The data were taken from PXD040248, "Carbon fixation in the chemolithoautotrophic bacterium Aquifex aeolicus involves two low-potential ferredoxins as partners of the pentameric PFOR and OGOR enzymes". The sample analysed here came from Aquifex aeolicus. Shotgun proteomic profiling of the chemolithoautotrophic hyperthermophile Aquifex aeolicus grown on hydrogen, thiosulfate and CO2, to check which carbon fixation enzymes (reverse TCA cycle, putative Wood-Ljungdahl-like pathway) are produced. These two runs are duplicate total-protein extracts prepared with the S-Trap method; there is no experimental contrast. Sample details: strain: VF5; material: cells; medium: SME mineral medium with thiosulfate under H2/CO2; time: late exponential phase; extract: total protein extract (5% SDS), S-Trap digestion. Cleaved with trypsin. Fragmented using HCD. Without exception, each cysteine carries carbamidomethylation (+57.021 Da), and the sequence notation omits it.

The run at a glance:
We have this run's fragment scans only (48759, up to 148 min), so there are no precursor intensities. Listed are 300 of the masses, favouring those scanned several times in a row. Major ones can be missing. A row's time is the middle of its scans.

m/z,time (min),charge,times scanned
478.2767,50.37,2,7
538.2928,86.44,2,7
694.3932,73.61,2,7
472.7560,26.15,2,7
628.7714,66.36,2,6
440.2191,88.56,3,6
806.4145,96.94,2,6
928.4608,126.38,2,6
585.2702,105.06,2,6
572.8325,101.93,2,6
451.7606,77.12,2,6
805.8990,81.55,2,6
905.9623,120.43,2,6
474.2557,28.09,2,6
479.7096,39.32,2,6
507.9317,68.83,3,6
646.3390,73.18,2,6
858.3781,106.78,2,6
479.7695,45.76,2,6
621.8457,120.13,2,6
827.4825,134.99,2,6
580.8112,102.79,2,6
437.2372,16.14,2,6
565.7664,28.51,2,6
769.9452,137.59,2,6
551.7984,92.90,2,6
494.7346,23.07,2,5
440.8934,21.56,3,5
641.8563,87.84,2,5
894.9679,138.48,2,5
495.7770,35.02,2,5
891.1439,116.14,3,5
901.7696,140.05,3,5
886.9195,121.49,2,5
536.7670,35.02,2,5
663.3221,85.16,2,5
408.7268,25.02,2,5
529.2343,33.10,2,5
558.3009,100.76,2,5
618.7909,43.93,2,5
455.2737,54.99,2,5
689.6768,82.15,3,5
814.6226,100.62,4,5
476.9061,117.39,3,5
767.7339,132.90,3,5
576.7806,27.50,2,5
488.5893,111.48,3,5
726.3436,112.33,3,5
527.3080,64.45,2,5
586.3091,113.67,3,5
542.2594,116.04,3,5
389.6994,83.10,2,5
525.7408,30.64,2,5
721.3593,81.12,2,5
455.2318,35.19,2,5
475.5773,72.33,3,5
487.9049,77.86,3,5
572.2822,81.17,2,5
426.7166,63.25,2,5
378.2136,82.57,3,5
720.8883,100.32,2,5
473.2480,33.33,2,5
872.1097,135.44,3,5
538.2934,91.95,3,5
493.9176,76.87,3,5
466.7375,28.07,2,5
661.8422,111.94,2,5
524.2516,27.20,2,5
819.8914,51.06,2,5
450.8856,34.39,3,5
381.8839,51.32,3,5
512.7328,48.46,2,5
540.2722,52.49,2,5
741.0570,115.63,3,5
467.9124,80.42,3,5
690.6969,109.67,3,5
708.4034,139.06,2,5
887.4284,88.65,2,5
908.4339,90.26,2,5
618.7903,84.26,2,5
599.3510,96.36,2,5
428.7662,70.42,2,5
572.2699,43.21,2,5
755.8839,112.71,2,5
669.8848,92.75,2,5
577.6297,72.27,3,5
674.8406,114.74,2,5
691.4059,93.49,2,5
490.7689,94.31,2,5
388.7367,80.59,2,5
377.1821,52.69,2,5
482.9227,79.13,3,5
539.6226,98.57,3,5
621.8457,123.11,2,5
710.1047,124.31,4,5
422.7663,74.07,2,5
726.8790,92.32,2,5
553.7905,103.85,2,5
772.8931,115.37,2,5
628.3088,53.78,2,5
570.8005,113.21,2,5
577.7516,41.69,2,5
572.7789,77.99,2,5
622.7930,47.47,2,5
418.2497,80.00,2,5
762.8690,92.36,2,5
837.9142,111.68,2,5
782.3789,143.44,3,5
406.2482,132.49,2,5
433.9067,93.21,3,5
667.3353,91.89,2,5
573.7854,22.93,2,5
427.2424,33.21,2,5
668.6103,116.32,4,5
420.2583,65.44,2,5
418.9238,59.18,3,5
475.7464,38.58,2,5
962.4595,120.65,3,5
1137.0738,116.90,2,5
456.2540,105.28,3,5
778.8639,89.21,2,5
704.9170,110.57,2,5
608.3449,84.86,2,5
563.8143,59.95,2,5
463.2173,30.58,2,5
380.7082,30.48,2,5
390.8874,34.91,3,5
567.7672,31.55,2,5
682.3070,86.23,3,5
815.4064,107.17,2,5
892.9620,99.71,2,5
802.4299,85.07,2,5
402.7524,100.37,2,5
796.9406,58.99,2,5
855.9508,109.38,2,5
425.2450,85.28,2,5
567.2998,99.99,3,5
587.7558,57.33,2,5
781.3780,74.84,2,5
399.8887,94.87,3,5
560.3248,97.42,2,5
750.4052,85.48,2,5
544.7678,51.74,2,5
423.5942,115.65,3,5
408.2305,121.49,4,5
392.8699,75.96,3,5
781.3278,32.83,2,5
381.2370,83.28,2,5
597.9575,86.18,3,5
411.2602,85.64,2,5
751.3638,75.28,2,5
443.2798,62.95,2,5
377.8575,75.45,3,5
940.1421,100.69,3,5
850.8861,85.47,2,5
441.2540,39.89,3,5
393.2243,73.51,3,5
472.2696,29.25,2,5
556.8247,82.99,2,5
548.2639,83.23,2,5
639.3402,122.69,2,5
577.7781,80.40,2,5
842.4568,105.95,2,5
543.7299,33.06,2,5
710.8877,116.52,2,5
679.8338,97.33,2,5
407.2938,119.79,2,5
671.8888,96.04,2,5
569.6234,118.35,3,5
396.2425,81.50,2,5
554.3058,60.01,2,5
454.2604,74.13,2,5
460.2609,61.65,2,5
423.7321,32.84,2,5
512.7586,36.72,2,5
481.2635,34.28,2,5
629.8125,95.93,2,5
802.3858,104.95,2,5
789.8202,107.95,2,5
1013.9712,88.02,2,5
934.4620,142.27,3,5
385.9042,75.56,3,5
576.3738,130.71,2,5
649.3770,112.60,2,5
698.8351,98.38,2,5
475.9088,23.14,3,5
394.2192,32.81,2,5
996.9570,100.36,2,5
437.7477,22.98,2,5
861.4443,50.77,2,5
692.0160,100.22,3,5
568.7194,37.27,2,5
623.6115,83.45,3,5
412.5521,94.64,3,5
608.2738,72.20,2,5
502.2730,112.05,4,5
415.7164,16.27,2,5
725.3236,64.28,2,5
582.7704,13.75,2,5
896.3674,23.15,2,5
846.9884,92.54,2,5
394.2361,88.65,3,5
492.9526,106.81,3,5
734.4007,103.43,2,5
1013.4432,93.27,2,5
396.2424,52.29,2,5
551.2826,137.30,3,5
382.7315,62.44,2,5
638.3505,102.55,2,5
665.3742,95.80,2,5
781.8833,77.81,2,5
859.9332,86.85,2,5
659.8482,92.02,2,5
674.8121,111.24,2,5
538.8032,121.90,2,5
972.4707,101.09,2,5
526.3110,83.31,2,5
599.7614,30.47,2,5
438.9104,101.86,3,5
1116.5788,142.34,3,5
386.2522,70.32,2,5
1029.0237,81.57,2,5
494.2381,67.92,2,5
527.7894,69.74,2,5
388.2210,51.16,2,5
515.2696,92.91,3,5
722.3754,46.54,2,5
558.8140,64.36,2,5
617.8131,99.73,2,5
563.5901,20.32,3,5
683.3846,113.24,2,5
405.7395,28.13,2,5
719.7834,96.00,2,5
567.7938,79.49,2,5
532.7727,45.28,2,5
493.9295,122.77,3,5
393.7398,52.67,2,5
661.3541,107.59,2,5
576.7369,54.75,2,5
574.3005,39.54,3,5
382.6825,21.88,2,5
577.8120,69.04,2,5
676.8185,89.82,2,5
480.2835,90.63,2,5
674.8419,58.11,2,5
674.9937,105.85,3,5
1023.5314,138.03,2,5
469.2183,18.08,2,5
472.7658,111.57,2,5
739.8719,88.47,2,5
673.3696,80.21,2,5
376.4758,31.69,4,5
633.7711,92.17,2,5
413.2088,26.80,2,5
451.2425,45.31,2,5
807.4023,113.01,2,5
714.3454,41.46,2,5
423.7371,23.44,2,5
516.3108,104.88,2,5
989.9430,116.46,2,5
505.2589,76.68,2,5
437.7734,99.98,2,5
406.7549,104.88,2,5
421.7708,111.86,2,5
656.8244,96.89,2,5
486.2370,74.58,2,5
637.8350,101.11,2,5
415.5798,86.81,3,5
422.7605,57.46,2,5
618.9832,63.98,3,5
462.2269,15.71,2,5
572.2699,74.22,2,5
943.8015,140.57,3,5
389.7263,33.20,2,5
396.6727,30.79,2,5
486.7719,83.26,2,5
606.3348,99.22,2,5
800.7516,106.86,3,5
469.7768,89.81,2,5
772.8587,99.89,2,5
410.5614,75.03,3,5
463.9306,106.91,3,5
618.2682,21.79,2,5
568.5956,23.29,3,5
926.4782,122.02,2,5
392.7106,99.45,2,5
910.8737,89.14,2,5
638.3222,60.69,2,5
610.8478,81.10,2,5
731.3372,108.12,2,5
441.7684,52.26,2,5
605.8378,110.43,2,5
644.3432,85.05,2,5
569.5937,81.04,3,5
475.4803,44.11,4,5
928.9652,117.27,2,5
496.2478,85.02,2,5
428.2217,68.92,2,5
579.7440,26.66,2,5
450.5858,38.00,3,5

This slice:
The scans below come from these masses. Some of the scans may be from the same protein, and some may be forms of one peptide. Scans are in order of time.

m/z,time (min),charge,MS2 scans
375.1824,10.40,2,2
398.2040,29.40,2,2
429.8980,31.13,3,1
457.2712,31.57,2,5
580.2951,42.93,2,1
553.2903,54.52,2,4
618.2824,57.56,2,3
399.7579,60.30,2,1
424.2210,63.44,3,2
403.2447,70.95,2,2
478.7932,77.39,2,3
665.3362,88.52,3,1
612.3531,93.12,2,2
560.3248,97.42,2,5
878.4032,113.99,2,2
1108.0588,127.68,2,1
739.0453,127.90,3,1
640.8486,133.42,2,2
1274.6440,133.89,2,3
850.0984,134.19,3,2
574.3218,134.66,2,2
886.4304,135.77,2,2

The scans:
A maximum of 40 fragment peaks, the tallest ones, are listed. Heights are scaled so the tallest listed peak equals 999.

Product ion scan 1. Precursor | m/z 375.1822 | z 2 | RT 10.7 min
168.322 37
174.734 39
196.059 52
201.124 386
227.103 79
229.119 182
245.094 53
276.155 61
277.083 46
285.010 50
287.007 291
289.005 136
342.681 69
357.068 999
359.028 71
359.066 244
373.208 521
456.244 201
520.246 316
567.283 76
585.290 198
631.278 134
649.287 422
Fragment assignments: no assignments
Interpretation: unknown

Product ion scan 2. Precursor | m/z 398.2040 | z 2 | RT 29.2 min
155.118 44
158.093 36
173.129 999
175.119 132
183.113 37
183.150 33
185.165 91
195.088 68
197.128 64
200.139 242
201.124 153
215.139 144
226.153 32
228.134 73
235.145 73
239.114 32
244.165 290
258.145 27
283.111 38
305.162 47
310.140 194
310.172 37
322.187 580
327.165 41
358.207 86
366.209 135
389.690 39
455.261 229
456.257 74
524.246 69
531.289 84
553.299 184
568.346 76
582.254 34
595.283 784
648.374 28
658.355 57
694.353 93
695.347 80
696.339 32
Fragment assignments:
m/z 158.093: y1-NH3+
m/z 173.129: a2+
m/z 175.119: y1+
m/z 183.113: b2-H2O+
m/z 201.124: b2+
m/z 244.165: a3+
m/z 258.145: int VAS
m/z 305.162: y2-NH3+
m/z 322.187: y2+
m/z 389.690: parent-NH3++
m/z 524.246: y4+
m/z 595.283: y5+
m/z 694.353: y6+
Interpretation: TVASDFR [very high]
From: Thiol peroxidase (tpx, O66780)

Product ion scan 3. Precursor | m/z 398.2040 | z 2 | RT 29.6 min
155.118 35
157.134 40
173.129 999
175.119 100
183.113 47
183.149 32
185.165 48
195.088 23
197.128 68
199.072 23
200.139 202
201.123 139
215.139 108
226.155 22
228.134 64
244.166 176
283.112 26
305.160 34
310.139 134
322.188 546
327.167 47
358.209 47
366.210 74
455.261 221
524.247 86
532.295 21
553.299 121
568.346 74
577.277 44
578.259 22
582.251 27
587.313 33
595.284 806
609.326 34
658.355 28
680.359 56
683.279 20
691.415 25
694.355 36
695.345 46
Same precursor as scan 2 and at about the same time. Recurring here: scan 2's b2+, y1+, y2+, y4+, y5+ and y6+.
Fragment assignments:
m/z 173.129: a2+
m/z 175.119: y1+
m/z 183.113: b2-H2O+
m/z 201.123: b2+
m/z 244.166: a3+
m/z 305.160: y2-NH3+
m/z 322.188: y2+
m/z 524.247: y4+
m/z 577.277: y5-H2O+
m/z 578.259: y5-NH3+
m/z 595.284: y5+
m/z 694.355: y6+
Interpretation: TVASDFR [very high]
From: Thiol peroxidase (tpx, O66780)

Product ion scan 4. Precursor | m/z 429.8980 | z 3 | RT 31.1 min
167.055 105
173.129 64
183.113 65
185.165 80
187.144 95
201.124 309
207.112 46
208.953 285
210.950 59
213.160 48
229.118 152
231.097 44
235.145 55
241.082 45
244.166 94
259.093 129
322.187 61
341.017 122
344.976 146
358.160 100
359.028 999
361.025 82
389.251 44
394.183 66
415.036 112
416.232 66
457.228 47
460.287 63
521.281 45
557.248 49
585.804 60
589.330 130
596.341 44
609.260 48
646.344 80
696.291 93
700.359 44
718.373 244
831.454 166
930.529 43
Fragment assignments:
m/z 201.124: a2+
m/z 229.118: b2+
m/z 358.160: b3+
m/z 389.251: y3+
m/z 416.232: y7++
m/z 457.228: b4+
m/z 460.287: y4+
m/z 521.281: y9-H2O++
m/z 585.804: y10-H2O++
m/z 589.330: y5+
m/z 700.359: y6-H2O+
m/z 718.373: y6+
m/z 831.454: y7+
m/z 930.529: y8+
Interpretation: VEEVIEEANKK [very high]
From: Putative outer membrane protein assembly factor BamD (bamD, O67310)

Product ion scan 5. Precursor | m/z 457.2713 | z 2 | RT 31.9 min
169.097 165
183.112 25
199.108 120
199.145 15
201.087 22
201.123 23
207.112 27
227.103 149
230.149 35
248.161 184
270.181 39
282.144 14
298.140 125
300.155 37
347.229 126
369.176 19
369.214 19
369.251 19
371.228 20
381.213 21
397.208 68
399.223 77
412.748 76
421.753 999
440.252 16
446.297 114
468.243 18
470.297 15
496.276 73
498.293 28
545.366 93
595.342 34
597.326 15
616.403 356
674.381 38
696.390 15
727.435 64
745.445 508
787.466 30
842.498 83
Fragment assignments:
m/z 169.097: b2+
m/z 183.112: int VT-H2O
m/z 199.108: int PE-CO
m/z 199.145: int VV
m/z 201.087: int EA
m/z 201.123: int VT
m/z 227.103: int PE
m/z 230.149: y2-H2O+
m/z 248.161: y2+
m/z 270.181: int AVV
m/z 282.144: int EAV-H2O
m/z 298.140: b3+
m/z 300.155: int EAV
m/z 347.229: y3+
m/z 369.176: b4+
m/z 369.251: int AVVV
m/z 397.208: int PEAV
m/z 399.223: int EAVV
m/z 412.748: y8-H2O++
m/z 421.753: y8++
m/z 440.252: a5+
m/z 446.297: y4+
m/z 468.243: b5+
m/z 496.276: int PEAVV
m/z 545.366: y5+
m/z 595.342: int PEAVVV
m/z 616.403: y6+
m/z 727.435: y7-H2O+
m/z 745.445: y7+
m/z 842.498: y8+
Interpretation: APEAVVVTK [very high]
From: Thiol peroxidase (tpx, O66780)

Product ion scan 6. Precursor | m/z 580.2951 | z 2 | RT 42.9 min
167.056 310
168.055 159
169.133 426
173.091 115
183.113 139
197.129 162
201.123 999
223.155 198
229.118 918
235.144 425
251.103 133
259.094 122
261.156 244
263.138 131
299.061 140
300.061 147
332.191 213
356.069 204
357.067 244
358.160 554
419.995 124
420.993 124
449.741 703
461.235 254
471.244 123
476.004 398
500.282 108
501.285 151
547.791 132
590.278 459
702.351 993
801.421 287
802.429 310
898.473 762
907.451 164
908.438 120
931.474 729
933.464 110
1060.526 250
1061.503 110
Relative to scan 4, this peptide measures about 128.10 Da lighter. Recurring here: that scan's b2+ and b3+. Moved by the same mass: scan 4's y3+ to 261.156 (y2+ here), y4+ to 332.191 (y3+ here), y5+ to 461.235 (y4+ here), y6+ to 590.278 (y5+ here), y8+ to 802.429 (y7+ here).
Fragment assignments:
m/z 201.123: a2+
m/z 229.118: b2+
m/z 261.156: y2+
m/z 332.191: y3+
m/z 358.160: b3+
m/z 461.235: y4+
m/z 471.244: int EEVI
m/z 590.278: y5+
m/z 802.429: y7+
m/z 931.474: y8+
Interpretation: VEEVIEEANK [very high]
From: Putative outer membrane protein assembly factor BamD (bamD, O67310)

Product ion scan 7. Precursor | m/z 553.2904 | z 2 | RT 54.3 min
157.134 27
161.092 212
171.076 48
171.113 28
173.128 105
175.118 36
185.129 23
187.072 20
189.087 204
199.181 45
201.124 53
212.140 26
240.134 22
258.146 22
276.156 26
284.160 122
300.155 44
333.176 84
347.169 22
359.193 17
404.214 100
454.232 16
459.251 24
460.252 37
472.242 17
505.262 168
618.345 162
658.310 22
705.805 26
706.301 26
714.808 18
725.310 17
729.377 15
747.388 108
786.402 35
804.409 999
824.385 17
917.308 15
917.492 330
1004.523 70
Fragment assignments:
m/z 161.092: a2+
m/z 171.076: b2-H2O+
m/z 171.113: int IG
m/z 173.128: int SI-CO
m/z 187.072: int GE
m/z 189.087: b2+
m/z 201.124: int SI
m/z 258.146: y2-H2O+
m/z 276.156: y2+
m/z 284.160: b3-H2O+
m/z 300.155: int IGE
m/z 333.176: y3+
m/z 359.193: b4+
m/z 404.214: y4+
m/z 459.251: y9++
m/z 505.262: y5+
m/z 618.345: y6+
m/z 729.377: y7-H2O+
m/z 747.388: y7+
m/z 786.402: y8-H2O+
m/z 804.409: y8+
m/z 917.492: y9+
m/z 1004.523: y10+
Interpretation: TSIGEITAGEK [very high]
From: OsmC family peroxiredoxin (aq_1549, O67503)

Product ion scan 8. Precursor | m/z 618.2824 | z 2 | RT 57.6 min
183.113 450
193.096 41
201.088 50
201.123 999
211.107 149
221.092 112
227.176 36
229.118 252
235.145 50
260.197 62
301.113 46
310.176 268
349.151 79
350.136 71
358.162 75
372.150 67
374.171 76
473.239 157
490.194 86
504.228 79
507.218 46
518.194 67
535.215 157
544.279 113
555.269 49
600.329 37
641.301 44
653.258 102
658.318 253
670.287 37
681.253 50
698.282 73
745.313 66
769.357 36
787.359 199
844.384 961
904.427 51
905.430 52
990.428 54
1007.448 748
Fragment assignments:
m/z 193.096: int YG-CO
m/z 201.123: a2+
m/z 211.107: b2-H2O+
m/z 221.092: int YG
m/z 229.118: b2+
m/z 301.113: int GEN
m/z 310.176: y2+
m/z 349.151: int NAY
m/z 350.136: int YGE
m/z 372.150: int GENA
m/z 374.171: b3-H2O+
m/z 473.239: y3+
m/z 504.228: y8++
m/z 544.279: y4+
m/z 658.318: y5+
m/z 745.313: b7-H2O+
m/z 769.357: y6-H2O+
m/z 787.359: y6+
m/z 844.384: y7+
m/z 990.428: y8-NH3+
m/z 1007.448: y8+
Interpretation: EVYGENAYYK [very high]
From: Putative outer membrane protein assembly factor BamD (bamD, O67310)

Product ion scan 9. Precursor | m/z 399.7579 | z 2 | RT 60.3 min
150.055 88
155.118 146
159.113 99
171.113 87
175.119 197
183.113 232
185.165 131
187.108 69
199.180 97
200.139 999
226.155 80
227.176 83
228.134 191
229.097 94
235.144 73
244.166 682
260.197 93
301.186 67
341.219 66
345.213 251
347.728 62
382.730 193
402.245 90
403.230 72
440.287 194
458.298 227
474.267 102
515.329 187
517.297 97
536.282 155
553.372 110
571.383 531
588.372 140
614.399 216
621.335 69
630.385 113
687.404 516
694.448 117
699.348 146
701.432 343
Fragment assignments:
m/z 199.180: int LL-CO
m/z 200.139: a2+
m/z 226.155: y2-H2O+
m/z 227.176: int LL
m/z 228.134: b2+
m/z 244.166: y2+
m/z 341.219: b3+
m/z 345.213: y3+
m/z 440.287: y4-H2O+
m/z 458.298: y4+
m/z 553.372: y5-H2O+
m/z 571.383: y5+
Interpretation: NLLLTPK [very high]
From: Putative outer membrane protein assembly factor BamD (bamD, O67310)
Apparently also in the isolation window: VSVINIR [z=2] - y1+ 175.119, b2+ 187.108, y3+ 402.245, y4+ 515.329, y5+ 614.399, y6+ 701.432

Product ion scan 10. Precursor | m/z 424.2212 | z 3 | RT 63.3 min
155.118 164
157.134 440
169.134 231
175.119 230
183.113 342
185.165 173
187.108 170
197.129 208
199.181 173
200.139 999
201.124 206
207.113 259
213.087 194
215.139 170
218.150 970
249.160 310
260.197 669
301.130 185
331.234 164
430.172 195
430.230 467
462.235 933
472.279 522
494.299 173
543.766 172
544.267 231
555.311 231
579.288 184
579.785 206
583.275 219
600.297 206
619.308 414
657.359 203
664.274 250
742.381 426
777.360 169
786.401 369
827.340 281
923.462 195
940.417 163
Fragment assignments:
m/z 157.134: a2+
m/z 200.139: y2-H2O+
m/z 201.124: y2-NH3+
m/z 218.150: y2+
m/z 331.234: y3+
m/z 430.172: int YHE
m/z 462.235: y7++
m/z 494.299: y4+
m/z 543.766: y8++
m/z 544.267: y8++ isotope
m/z 579.288: y9++
m/z 579.785: y9++ isotope
m/z 657.359: y5+
m/z 777.360: b6+
m/z 786.401: y6+
m/z 923.462: y7+
m/z 940.417: b7+
Interpretation: LAYHEYYIAK [very high]
From: Putative outer membrane protein assembly factor BamD (bamD, O67310)

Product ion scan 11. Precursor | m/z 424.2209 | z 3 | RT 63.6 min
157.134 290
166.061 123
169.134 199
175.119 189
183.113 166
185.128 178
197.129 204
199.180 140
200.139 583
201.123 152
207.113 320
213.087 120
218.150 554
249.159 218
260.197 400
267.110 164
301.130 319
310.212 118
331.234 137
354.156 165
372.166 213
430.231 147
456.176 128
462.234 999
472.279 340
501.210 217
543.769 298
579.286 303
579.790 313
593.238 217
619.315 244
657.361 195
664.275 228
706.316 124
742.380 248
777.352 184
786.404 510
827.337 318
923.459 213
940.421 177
The same precursor as scan 10 and at about the same time. Shared peaks include scan 10's y2+, y3+, y5+, y6+, y7+, y7++, y8++ and y9++.
Fragment assignments:
m/z 157.134: a2+
m/z 185.128: b2+
m/z 200.139: y2-H2O+
m/z 201.123: y2-NH3+
m/z 218.150: y2+
m/z 267.110: int HE
m/z 301.130: int YH
m/z 331.234: y3+
m/z 372.166: int AYH
m/z 456.176: int EYY
m/z 462.234: y7++
m/z 501.210: int AYHE
m/z 543.769: y8++
m/z 579.286: y9++
m/z 579.790: y9++ isotope
m/z 593.238: int YHEY
m/z 657.361: y5+
m/z 777.352: b6+
m/z 786.404: y6+
m/z 923.459: y7+
m/z 940.421: b7+
Interpretation: LAYHEYYIAK [very high]
From: Putative outer membrane protein assembly factor BamD (bamD, O67310)

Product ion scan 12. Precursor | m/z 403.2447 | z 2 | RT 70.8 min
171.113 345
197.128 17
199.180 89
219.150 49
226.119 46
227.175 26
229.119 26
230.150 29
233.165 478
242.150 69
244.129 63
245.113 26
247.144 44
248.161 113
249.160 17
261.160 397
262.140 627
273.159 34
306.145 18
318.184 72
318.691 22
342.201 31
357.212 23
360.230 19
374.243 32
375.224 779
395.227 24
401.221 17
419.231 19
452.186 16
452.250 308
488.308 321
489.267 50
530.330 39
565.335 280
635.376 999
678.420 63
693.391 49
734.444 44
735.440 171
Fragment assignments:
m/z 171.113: b2+
m/z 199.180: int II-CO
m/z 219.150: int VF-CO
m/z 227.175: int II
m/z 229.119: int ID
m/z 233.165: int FI-CO
m/z 244.129: y2-H2O+
m/z 245.113: y2-NH3+
m/z 247.144: int VF
m/z 261.160: int FI
m/z 262.140: y2+
m/z 318.184: b3+
m/z 342.201: int IID
m/z 357.212: y3-H2O+
m/z 360.230: int VFI
m/z 374.243: int FII
m/z 375.224: y3+
m/z 488.308: y4+
m/z 635.376: y5+
m/z 734.444: y6+
Interpretation: AVFIIDK [very high]
From: Thiol peroxidase (tpx, O66780)
Apparently also in the isolation window: AGLIGFTK [z=2] - b3+ 242.150, y2+ 248.161, y3+ 395.227, y4+ 452.250, y5+ 565.335, y6+ 678.420, y7+ 735.440

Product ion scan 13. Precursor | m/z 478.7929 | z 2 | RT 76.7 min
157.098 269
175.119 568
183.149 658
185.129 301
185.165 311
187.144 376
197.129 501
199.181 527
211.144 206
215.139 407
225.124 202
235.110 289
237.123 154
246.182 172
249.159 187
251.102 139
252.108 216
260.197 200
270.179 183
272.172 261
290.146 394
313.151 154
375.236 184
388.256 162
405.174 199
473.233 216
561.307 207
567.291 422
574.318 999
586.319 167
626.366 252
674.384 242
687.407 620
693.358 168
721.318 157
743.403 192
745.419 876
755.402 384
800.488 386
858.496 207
Fragment assignments:
m/z 157.098: b2+
m/z 260.197: y2+
m/z 270.179: b3+
m/z 388.256: y4+
m/z 574.318: y6+
m/z 687.407: y7+
m/z 800.488: y8+
Interpretation: GVLIGEGALK [very high]
From: Thiol peroxidase (tpx, O66780)

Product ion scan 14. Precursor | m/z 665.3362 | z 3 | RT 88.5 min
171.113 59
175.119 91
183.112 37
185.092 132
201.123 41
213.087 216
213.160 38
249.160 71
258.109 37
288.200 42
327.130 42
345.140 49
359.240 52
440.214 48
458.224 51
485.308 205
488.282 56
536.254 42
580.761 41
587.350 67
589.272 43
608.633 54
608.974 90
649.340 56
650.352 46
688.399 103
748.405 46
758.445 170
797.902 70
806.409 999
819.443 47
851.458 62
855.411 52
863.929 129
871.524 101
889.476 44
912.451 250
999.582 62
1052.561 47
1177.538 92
Fragment assignments:
m/z 171.113: b2+
m/z 175.119: y1+
m/z 185.092: int PD-CO
m/z 213.087: int PD
m/z 288.200: y2+
m/z 327.130: int DQT-H2O
m/z 345.140: int DQT
m/z 359.240: y3+
m/z 488.282: y4+
m/z 587.350: y5+
m/z 608.633: y15+++
m/z 688.399: y6+
m/z 797.902: y13-NH3++
m/z 806.409: y13++
m/z 851.458: y7+
m/z 855.411: y14-NH3++
m/z 863.929: y14++
m/z 912.451: y15++
Interpretation: VAPDPYRDQTYTVEAIR [very high]
From: Putative outer membrane protein assembly factor BamD (bamD, O67310)
Apparently also in the isolation window: LSEGAISSVPQLK [z=2] - b2+ 201.123, b5+ 458.224, y4+ 485.308, y7+ 758.445, y8+ 871.524, y10+ 999.582

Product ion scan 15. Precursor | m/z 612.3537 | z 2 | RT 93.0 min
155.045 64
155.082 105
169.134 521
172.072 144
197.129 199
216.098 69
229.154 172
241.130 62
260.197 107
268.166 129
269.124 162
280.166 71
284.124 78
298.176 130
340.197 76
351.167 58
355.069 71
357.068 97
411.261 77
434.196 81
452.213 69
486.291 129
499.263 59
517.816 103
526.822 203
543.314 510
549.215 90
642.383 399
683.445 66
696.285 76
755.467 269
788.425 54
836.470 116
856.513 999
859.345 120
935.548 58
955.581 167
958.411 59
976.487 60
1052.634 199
Fragment assignments:
m/z 155.045: b2-NH3+
m/z 155.082: int GP
m/z 169.134: int PV-CO
m/z 172.072: b2+
m/z 197.129: int PV
m/z 241.130: a3+
m/z 260.197: y2+
m/z 269.124: b3+
m/z 280.166: int PVT-H2O
m/z 284.124: int GPE
m/z 298.176: int PVT
m/z 351.167: b4-NH3+
m/z 411.261: int PVTL
m/z 452.213: b5-NH3+
m/z 486.291: y4+
m/z 517.816: y10-H2O++
m/z 526.822: y10++
m/z 543.314: y5+
m/z 642.383: y6+
m/z 755.467: y7+
m/z 856.513: y8+
m/z 955.581: y9+
m/z 1052.634: y10+
Interpretation: GNPVTLVGPELK [very high]
From: Thiol peroxidase (tpx, O66780)

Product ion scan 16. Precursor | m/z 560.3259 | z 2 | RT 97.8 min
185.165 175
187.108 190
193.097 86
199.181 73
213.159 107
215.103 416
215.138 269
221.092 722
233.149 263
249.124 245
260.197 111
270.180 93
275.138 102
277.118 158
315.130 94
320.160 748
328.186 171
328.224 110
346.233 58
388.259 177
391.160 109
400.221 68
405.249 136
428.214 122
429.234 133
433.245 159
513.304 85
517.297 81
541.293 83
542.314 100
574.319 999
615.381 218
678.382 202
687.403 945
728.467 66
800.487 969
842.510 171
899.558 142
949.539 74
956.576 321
Compared with scan 13, this peptide measures about 163.07 Da heavier. The peaks in common include scan 13's y2+, y4+, y6+, y7+ and y8+. Shifted by that mass: scan 13's b2+ to 320.160 (b3+ here), b3+ to 433.245 (b4+ here).
Fragment assignments:
m/z 185.165: int VL-CO
m/z 193.097: a2+
m/z 213.159: int VL
m/z 221.092: b2+
m/z 260.197: y2+
m/z 270.180: int GVL
m/z 315.130: int GEGA
m/z 320.160: b3+
m/z 388.259: y4+
m/z 405.249: a4+
m/z 433.245: b4+
m/z 517.297: y5+
m/z 574.319: y6+
m/z 687.403: y7+
m/z 800.487: y8+
m/z 899.558: y9+
m/z 956.576: y10+
Interpretation: YGVLIGEGALK [very high]
From: Thiol peroxidase (tpx, O66780)

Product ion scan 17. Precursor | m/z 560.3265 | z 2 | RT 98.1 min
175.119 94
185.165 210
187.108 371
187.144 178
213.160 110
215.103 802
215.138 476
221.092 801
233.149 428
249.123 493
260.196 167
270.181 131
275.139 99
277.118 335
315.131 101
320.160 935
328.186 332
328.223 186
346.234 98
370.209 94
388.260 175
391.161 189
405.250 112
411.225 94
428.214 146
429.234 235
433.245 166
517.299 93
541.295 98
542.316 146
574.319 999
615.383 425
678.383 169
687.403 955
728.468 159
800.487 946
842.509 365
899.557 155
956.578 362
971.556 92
The same precursor as scan 16 and at about the same time. Shared peaks include that scan's y2+, y4+, y5+, y6+, y7+, y8+, y9+ and y10+.
Fragment assignments:
m/z 185.165: int VL-CO
m/z 213.160: int VL
m/z 221.092: b2+
m/z 260.196: y2+
m/z 270.181: int GVL
m/z 315.131: int GEGA
m/z 320.160: b3+
m/z 388.260: y4+
m/z 405.250: a4+
m/z 433.245: b4+
m/z 517.299: y5+
m/z 574.319: y6+
m/z 687.403: y7+
m/z 800.487: y8+
m/z 899.557: y9+
m/z 956.578: y10+
Interpretation: YGVLIGEGALK [very high]
From: Thiol peroxidase (tpx, O66780)

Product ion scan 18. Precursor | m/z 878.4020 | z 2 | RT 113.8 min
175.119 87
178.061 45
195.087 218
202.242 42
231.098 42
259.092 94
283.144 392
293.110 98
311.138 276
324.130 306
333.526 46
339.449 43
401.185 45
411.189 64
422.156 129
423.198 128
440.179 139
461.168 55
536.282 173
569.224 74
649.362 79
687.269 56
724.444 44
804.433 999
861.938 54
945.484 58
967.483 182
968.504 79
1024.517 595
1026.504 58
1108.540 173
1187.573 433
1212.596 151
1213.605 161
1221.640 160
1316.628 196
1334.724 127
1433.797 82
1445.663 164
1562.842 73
Fragment assignments:
m/z 175.119: y1+
m/z 231.098: int EE-CO
m/z 259.092: int EE
m/z 283.144: a2+
m/z 293.110: int YE
m/z 311.138: b2+
m/z 422.156: int YEE
m/z 440.179: b3+
m/z 569.224: b4+
m/z 804.433: y7+
m/z 967.483: y8+
m/z 1024.517: y9+
m/z 1187.573: y10+
m/z 1316.628: y11+
m/z 1445.663: y12+
Interpretation: FYEEYGYPYNAAIR [very high]
From: Putative outer membrane protein assembly factor BamD (bamD, O67310)
Apparently also in the isolation window: GHEVLLYDINEEVVK [z=2] - b2+ 195.087, b3+ 324.130, b4+ 423.198, b5+ 536.282, b6+ 649.362, y8+ 945.484, y10+ 1221.640

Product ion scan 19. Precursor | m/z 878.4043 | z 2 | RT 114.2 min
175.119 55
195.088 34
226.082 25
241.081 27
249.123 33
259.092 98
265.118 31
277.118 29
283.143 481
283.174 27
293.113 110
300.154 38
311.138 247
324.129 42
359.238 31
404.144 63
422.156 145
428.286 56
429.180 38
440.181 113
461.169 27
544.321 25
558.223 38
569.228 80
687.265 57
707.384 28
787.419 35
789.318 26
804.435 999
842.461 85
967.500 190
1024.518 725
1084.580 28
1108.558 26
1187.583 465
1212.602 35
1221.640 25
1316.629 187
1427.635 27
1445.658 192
The same precursor as scan 18 and at about the same time. Shared peaks include scan 18's b4+, y1+, y7+, y8+, y9+, y10+, y11+ and y12+.
Fragment assignments:
m/z 175.119: y1+
m/z 241.081: int EE-H2O
m/z 259.092: int EE
m/z 265.118: int YE-CO
m/z 283.143: a2+
m/z 293.113: int YE
m/z 311.138: b2+
m/z 359.238: y3+
m/z 404.144: int YEE-H2O
m/z 422.156: int YEE
m/z 440.181: b3+
m/z 544.321: y5+
m/z 569.228: b4+
m/z 707.384: y6+
m/z 789.318: b6+
m/z 804.435: y7+
m/z 967.500: y8+
m/z 1024.518: y9+
m/z 1187.583: y10+
m/z 1316.629: y11+
m/z 1445.658: y12+
Interpretation: FYEEYGYPYNAAIR [very high]
From: Putative outer membrane protein assembly factor BamD (bamD, O67310)

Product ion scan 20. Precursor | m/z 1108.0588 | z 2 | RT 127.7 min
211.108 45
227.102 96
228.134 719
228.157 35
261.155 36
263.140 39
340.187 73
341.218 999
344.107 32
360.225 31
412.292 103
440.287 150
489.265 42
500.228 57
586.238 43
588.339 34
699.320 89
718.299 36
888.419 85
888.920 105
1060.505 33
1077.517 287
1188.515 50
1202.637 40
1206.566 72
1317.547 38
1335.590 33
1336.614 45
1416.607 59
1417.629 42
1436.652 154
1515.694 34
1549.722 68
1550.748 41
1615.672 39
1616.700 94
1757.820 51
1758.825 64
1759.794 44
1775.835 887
Fragment assignments:
m/z 211.108: b2-NH3+
m/z 227.102: int PE
m/z 228.134: b2+
m/z 261.155: y2+
m/z 340.187: int PEI
m/z 341.218: b3+
m/z 360.225: y3+
m/z 412.292: a4+
m/z 440.287: b4+
m/z 588.339: y5+
m/z 699.320: int PEITEE
m/z 718.299: int PNYDEV
m/z 888.419: y15++
m/z 888.920: y15++ isotope
m/z 1060.505: y9-NH3+
m/z 1077.517: y9+
m/z 1206.566: y10+
m/z 1335.590: y11+
m/z 1436.652: y12+
m/z 1549.722: y13+
m/z 1757.820: y15-H2O+
m/z 1758.825: y15-H2O+ isotope
m/z 1775.835: y15+
Interpretation: VQLVPEITEEPNYDEVVNK [very high]
From: Thiol peroxidase (tpx, O66780)

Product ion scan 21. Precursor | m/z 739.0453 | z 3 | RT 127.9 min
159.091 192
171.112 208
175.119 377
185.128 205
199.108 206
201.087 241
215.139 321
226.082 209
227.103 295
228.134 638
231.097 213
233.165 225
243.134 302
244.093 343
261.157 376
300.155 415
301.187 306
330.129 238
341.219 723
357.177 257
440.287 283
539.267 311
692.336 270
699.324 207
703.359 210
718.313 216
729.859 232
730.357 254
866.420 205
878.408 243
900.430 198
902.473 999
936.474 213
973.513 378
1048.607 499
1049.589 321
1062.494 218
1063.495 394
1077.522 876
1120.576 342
The same neutral mass as scan 20, in a different charge state and at about the same time. Recurring here: scan 20's b2+, b3+, b4+, y2+ and y9+.
Fragment assignments:
m/z 228.134: b2+
m/z 261.157: y2+
m/z 341.219: b3+
m/z 440.287: b4+
m/z 539.267: y9++
m/z 699.324: int PEITEE
m/z 703.359: y6+
m/z 866.420: y7+
m/z 1077.522: y9+
m/z 1120.576: b10-H2O+
Interpretation: VQLVPEITEEPNYDEVVNK [high]
From: Thiol peroxidase (tpx, O66780)

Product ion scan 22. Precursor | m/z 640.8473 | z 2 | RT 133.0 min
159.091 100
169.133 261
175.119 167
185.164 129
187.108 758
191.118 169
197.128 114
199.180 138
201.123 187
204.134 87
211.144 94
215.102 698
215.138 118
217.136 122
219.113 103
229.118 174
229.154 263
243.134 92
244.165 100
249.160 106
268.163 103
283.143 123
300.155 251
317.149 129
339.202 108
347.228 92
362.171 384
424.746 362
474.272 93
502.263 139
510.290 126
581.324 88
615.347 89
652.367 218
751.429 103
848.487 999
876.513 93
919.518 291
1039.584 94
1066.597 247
Fragment assignments:
m/z 169.133: int PV-CO
m/z 187.108: a2+
m/z 191.118: int FA-CO
m/z 197.128: int PV
m/z 201.123: int LS
m/z 215.102: b2+
m/z 219.113: int FA
m/z 268.163: int APV
m/z 339.202: int APVA
m/z 347.228: y3+
m/z 362.171: b3+
m/z 424.746: y8++
m/z 502.263: int PVAAY
m/z 510.290: y4+
m/z 581.324: y5+
m/z 615.347: int PVAAYL
m/z 652.367: y6+
m/z 751.429: y7+
m/z 848.487: y8+
m/z 919.518: y9+
m/z 1066.597: y10+
Interpretation: DVFAPVAAYLSK [very high]
From: Uncharacterized protein (aq_2196, O67940)

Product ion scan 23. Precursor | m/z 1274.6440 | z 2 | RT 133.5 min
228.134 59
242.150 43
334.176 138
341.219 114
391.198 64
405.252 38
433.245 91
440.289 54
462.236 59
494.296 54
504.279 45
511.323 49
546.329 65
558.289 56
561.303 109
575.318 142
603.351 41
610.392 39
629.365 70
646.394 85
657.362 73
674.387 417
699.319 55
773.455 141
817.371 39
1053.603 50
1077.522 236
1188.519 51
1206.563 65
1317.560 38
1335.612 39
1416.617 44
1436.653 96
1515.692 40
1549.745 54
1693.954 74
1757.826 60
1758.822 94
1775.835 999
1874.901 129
Compared with scan 21, the neutral mass is about 333.16 Da heavier. Recurring here: that scan's y9+. Shifted by that mass: scan 21's b2+ to 561.303 (b5+ here), b3+ to 674.387 (b6+ here), b4+ to 773.455 (b7+ here).
Fragment assignments:
m/z 228.134: int VQ
m/z 242.150: int QL
m/z 334.176: b3+
m/z 341.219: int VQL
m/z 391.198: int YVQ
m/z 405.252: a4+
m/z 433.245: b4+
m/z 440.289: int VQLV
m/z 462.236: int AYVQ
m/z 504.279: int YVQL
m/z 561.303: b5+
m/z 646.394: a6+
m/z 657.362: b6-NH3+
m/z 674.387: b6+
m/z 699.319: int PEITEE
m/z 773.455: b7+
m/z 1077.522: y9+
m/z 1206.563: y10+
m/z 1335.612: y11+
m/z 1436.653: y12+
m/z 1549.745: y13+
m/z 1757.826: y15-H2O+
m/z 1758.822: y15-NH3+
m/z 1775.835: y15+
m/z 1874.901: y16+
Interpretation: VAYVQLVPEITEEPNYDEVVNK [high]
From: Thiol peroxidase (tpx, O66780)

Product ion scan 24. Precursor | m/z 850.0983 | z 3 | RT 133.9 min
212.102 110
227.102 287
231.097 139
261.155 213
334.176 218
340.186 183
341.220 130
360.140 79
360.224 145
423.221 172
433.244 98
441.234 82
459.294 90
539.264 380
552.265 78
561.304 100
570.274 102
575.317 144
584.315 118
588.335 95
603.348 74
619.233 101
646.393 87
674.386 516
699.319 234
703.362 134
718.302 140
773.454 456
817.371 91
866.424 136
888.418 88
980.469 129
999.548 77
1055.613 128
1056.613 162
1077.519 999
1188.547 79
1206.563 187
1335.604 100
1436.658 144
The same neutral mass as scan 23, in a different charge state and at about the same time. Shared peaks include scan 23's b4+, b5+, b6+, b7+, y9+, y10+, y11+ and y12+.
Fragment assignments:
m/z 212.102: int PN
m/z 227.102: int PE
m/z 231.097: int TE
m/z 261.155: y2+
m/z 334.176: b3+
m/z 340.186: int PEI
m/z 341.220: int VQL
m/z 360.140: int TEE
m/z 360.224: y3+
m/z 433.244: b4+
m/z 441.234: int PEIT
m/z 459.294: y4+
m/z 539.264: y9++
m/z 561.304: b5+
m/z 570.274: int PEITE
m/z 588.335: y5+
m/z 619.233: int PNYDE
m/z 646.393: a6+
m/z 674.386: b6+
m/z 699.319: int PEITEE
m/z 703.362: y6+
m/z 718.302: int PNYDEV
m/z 773.454: b7+
m/z 866.424: y7+
m/z 888.418: y15++
m/z 980.469: y8+
m/z 999.548: b9+
m/z 1077.519: y9+
m/z 1188.547: y10-H2O+
m/z 1206.563: y10+
m/z 1335.604: y11+
m/z 1436.658: y12+
Interpretation: VAYVQLVPEITEEPNYDEVVNK [very high]
From: Thiol peroxidase (tpx, O66780)

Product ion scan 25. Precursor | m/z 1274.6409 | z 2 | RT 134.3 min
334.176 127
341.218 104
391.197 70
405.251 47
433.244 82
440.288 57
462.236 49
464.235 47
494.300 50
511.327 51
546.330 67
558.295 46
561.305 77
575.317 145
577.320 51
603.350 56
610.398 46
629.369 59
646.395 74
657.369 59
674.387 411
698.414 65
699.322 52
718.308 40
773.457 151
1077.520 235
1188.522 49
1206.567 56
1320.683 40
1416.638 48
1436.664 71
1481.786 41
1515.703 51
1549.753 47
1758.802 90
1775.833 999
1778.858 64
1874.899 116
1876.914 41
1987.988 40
Same neutral mass as scan 24, in a different charge state and at about the same time. The peaks in common include scan 24's b3+, b4+, b5+, b6+, b7+, y9+, y10+ and y12+.
Fragment assignments:
m/z 334.176: b3+
m/z 341.218: int VQL
m/z 391.197: int YVQ
m/z 405.251: a4+
m/z 433.244: b4+
m/z 440.288: int VQLV
m/z 462.236: int AYVQ
m/z 561.305: b5+
m/z 646.395: a6+
m/z 657.369: b6-NH3+
m/z 674.387: b6+
m/z 699.322: int PEITEE
m/z 718.308: int PNYDEV
m/z 773.457: b7+
m/z 1077.520: y9+
m/z 1206.567: y10+
m/z 1436.664: y12+
m/z 1549.753: y13+
m/z 1758.802: y15-NH3+
m/z 1775.833: y15+
m/z 1874.899: y16+
m/z 1987.988: y17+
Interpretation: VAYVQLVPEITEEPNYDEVVNK [high]
From: Thiol peroxidase (tpx, O66780)

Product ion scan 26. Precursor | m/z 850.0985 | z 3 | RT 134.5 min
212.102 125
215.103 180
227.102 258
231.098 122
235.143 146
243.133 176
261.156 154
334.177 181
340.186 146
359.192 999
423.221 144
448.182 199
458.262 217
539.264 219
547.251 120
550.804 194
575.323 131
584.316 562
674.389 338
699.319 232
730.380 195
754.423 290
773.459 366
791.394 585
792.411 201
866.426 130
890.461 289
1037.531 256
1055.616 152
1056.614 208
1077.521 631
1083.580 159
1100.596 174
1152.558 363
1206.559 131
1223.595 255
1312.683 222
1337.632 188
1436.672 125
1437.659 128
The same neutral mass as scan 23, at another charge. Recurring here: scan 23's b3+, b6+, b7+, y9+ and y10+.
Fragment assignments:
m/z 261.156: y2+
m/z 334.177: b3+
m/z 340.186: int PEI
m/z 539.264: y9++
m/z 674.389: b6+
m/z 699.319: int PEITEE
m/z 773.459: b7+
m/z 866.426: y7+
m/z 1077.521: y9+
m/z 1206.559: y10+
Interpretation: VAYVQLVPEITEEPNYDEVVNK [high]
From: Thiol peroxidase (tpx, O66780)
Apparently also in the isolation window: VDFNADFVGFEVPDK [z=2] - b2+ 215.103, y3+ 359.192, y4+ 458.262, b5+ 547.251, y7+ 791.394, y8+ 890.461, y9+ 1037.531, y10+ 1152.558, y11+ 1223.595, y12+ 1337.632

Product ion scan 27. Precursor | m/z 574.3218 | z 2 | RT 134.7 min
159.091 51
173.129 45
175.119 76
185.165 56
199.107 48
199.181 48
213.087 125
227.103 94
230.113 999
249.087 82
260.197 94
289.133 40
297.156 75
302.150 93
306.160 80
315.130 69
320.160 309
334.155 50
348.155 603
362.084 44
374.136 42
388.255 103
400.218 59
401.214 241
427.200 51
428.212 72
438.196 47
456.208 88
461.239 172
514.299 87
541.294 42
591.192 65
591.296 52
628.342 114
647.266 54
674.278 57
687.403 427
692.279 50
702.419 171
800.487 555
Against scan 17, this peptide measures about 27.99 Da heavier. Recurring here: scan 17's y2+, y4+, y7+ and y8+. Moved by the same mass: that scan's b2+ to 249.087, b3+ to 348.155, b4+ to 461.239.
Fragment assignments:
m/z 249.087: b2+
m/z 260.197: y2+
m/z 315.130: int GEGA
m/z 320.160: a3+
m/z 348.155: b3+
m/z 388.255: y4+
m/z 461.239: b4+
m/z 687.403: y7+
m/z 800.487: y8+
Interpretation: [+27.9949]-YGVLIGEGALK [high]
From: Thiol peroxidase (tpx, O66780)

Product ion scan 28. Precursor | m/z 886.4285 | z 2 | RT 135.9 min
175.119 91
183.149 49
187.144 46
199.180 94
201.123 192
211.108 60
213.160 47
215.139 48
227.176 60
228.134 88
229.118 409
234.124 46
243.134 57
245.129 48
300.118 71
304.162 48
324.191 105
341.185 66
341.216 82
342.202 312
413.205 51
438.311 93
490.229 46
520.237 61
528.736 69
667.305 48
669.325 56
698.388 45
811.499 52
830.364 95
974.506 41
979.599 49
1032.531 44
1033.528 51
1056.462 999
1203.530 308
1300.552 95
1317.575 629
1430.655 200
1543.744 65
Fragment assignments:
m/z 175.119: y1+
m/z 199.180: int LI-CO
m/z 201.123: a2+
m/z 211.108: b2-H2O+
m/z 213.160: int VL
m/z 227.176: int LI
m/z 228.134: int IN
m/z 229.118: b2+
m/z 245.129: int FP
m/z 304.162: y2+
m/z 324.191: b3-H2O+
m/z 341.216: int LIN
m/z 342.202: b3+
m/z 520.237: y4+
m/z 528.736: y8++
m/z 667.305: y5+
m/z 698.388: b6-H2O+
m/z 830.364: y6+
m/z 1056.462: y8+
m/z 1203.530: y9+
m/z 1300.552: y10-NH3+
m/z 1317.575: y10+
m/z 1430.655: y11+
m/z 1543.744: y12+
Interpretation: EVLINFPEYFSEER [very high]
From: Putative outer membrane protein assembly factor BamD (bamD, O67310)

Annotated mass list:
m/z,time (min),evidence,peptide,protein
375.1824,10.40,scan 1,unknown,-
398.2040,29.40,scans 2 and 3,TVASDFR,tpx
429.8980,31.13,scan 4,VEEVIEEANKK,bamD
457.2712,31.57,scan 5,APEAVVVTK,tpx
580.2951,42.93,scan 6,VEEVIEEANK,bamD
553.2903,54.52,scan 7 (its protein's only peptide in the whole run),TSIGEITAGEK,OsmC family peroxiredoxin (O67503) (rests on one peptide)
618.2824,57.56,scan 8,EVYGENAYYK,bamD
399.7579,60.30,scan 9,NLLLTPK,bamD
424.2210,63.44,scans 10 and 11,LAYHEYYIAK,bamD
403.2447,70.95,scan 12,AVFIIDK,tpx
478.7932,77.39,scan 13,GVLIGEGALK,tpx
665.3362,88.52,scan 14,VAPDPYRDQTYTVEAIR,bamD
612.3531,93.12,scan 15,GNPVTLVGPELK,tpx
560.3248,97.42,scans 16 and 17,YGVLIGEGALK,tpx
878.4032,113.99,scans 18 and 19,FYEEYGYPYNAAIR,bamD
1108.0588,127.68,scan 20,VQLVPEITEEPNYDEVVNK,tpx
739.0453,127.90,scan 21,VQLVPEITEEPNYDEVVNK,tpx
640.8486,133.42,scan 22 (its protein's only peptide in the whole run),DVFAPVAAYLSK,Uncharacterized protein (O67940) (rests on one peptide)
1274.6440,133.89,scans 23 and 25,VAYVQLVPEITEEPNYDEVVNK,tpx
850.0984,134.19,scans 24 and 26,VAYVQLVPEITEEPNYDEVVNK,tpx
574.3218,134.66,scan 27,[+27.9949]-YGVLIGEGALK,tpx
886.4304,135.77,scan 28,EVLINFPEYFSEER,bamD

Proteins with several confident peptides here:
- Scans 2, 3, 5, 12, 13, 15, 16, 17, 20, 21, 23, 24, 25, 26 and 27: 8 peptides of Thiol peroxidase (tpx, O66780). These scans cover residues 9-20, 25-33, 104-110, 117-127, 133-139 and 143-164 of its 169 residues.
- Scans 4, 6, 8, 9, 10, 11, 14, 18, 19 and 28: 8 peptides of Putative outer membrane protein assembly factor BamD (bamD, O67310). These scans cover residues 122-138, 156-190, 193-206, 214-220 and 286-295 of its 306 residues.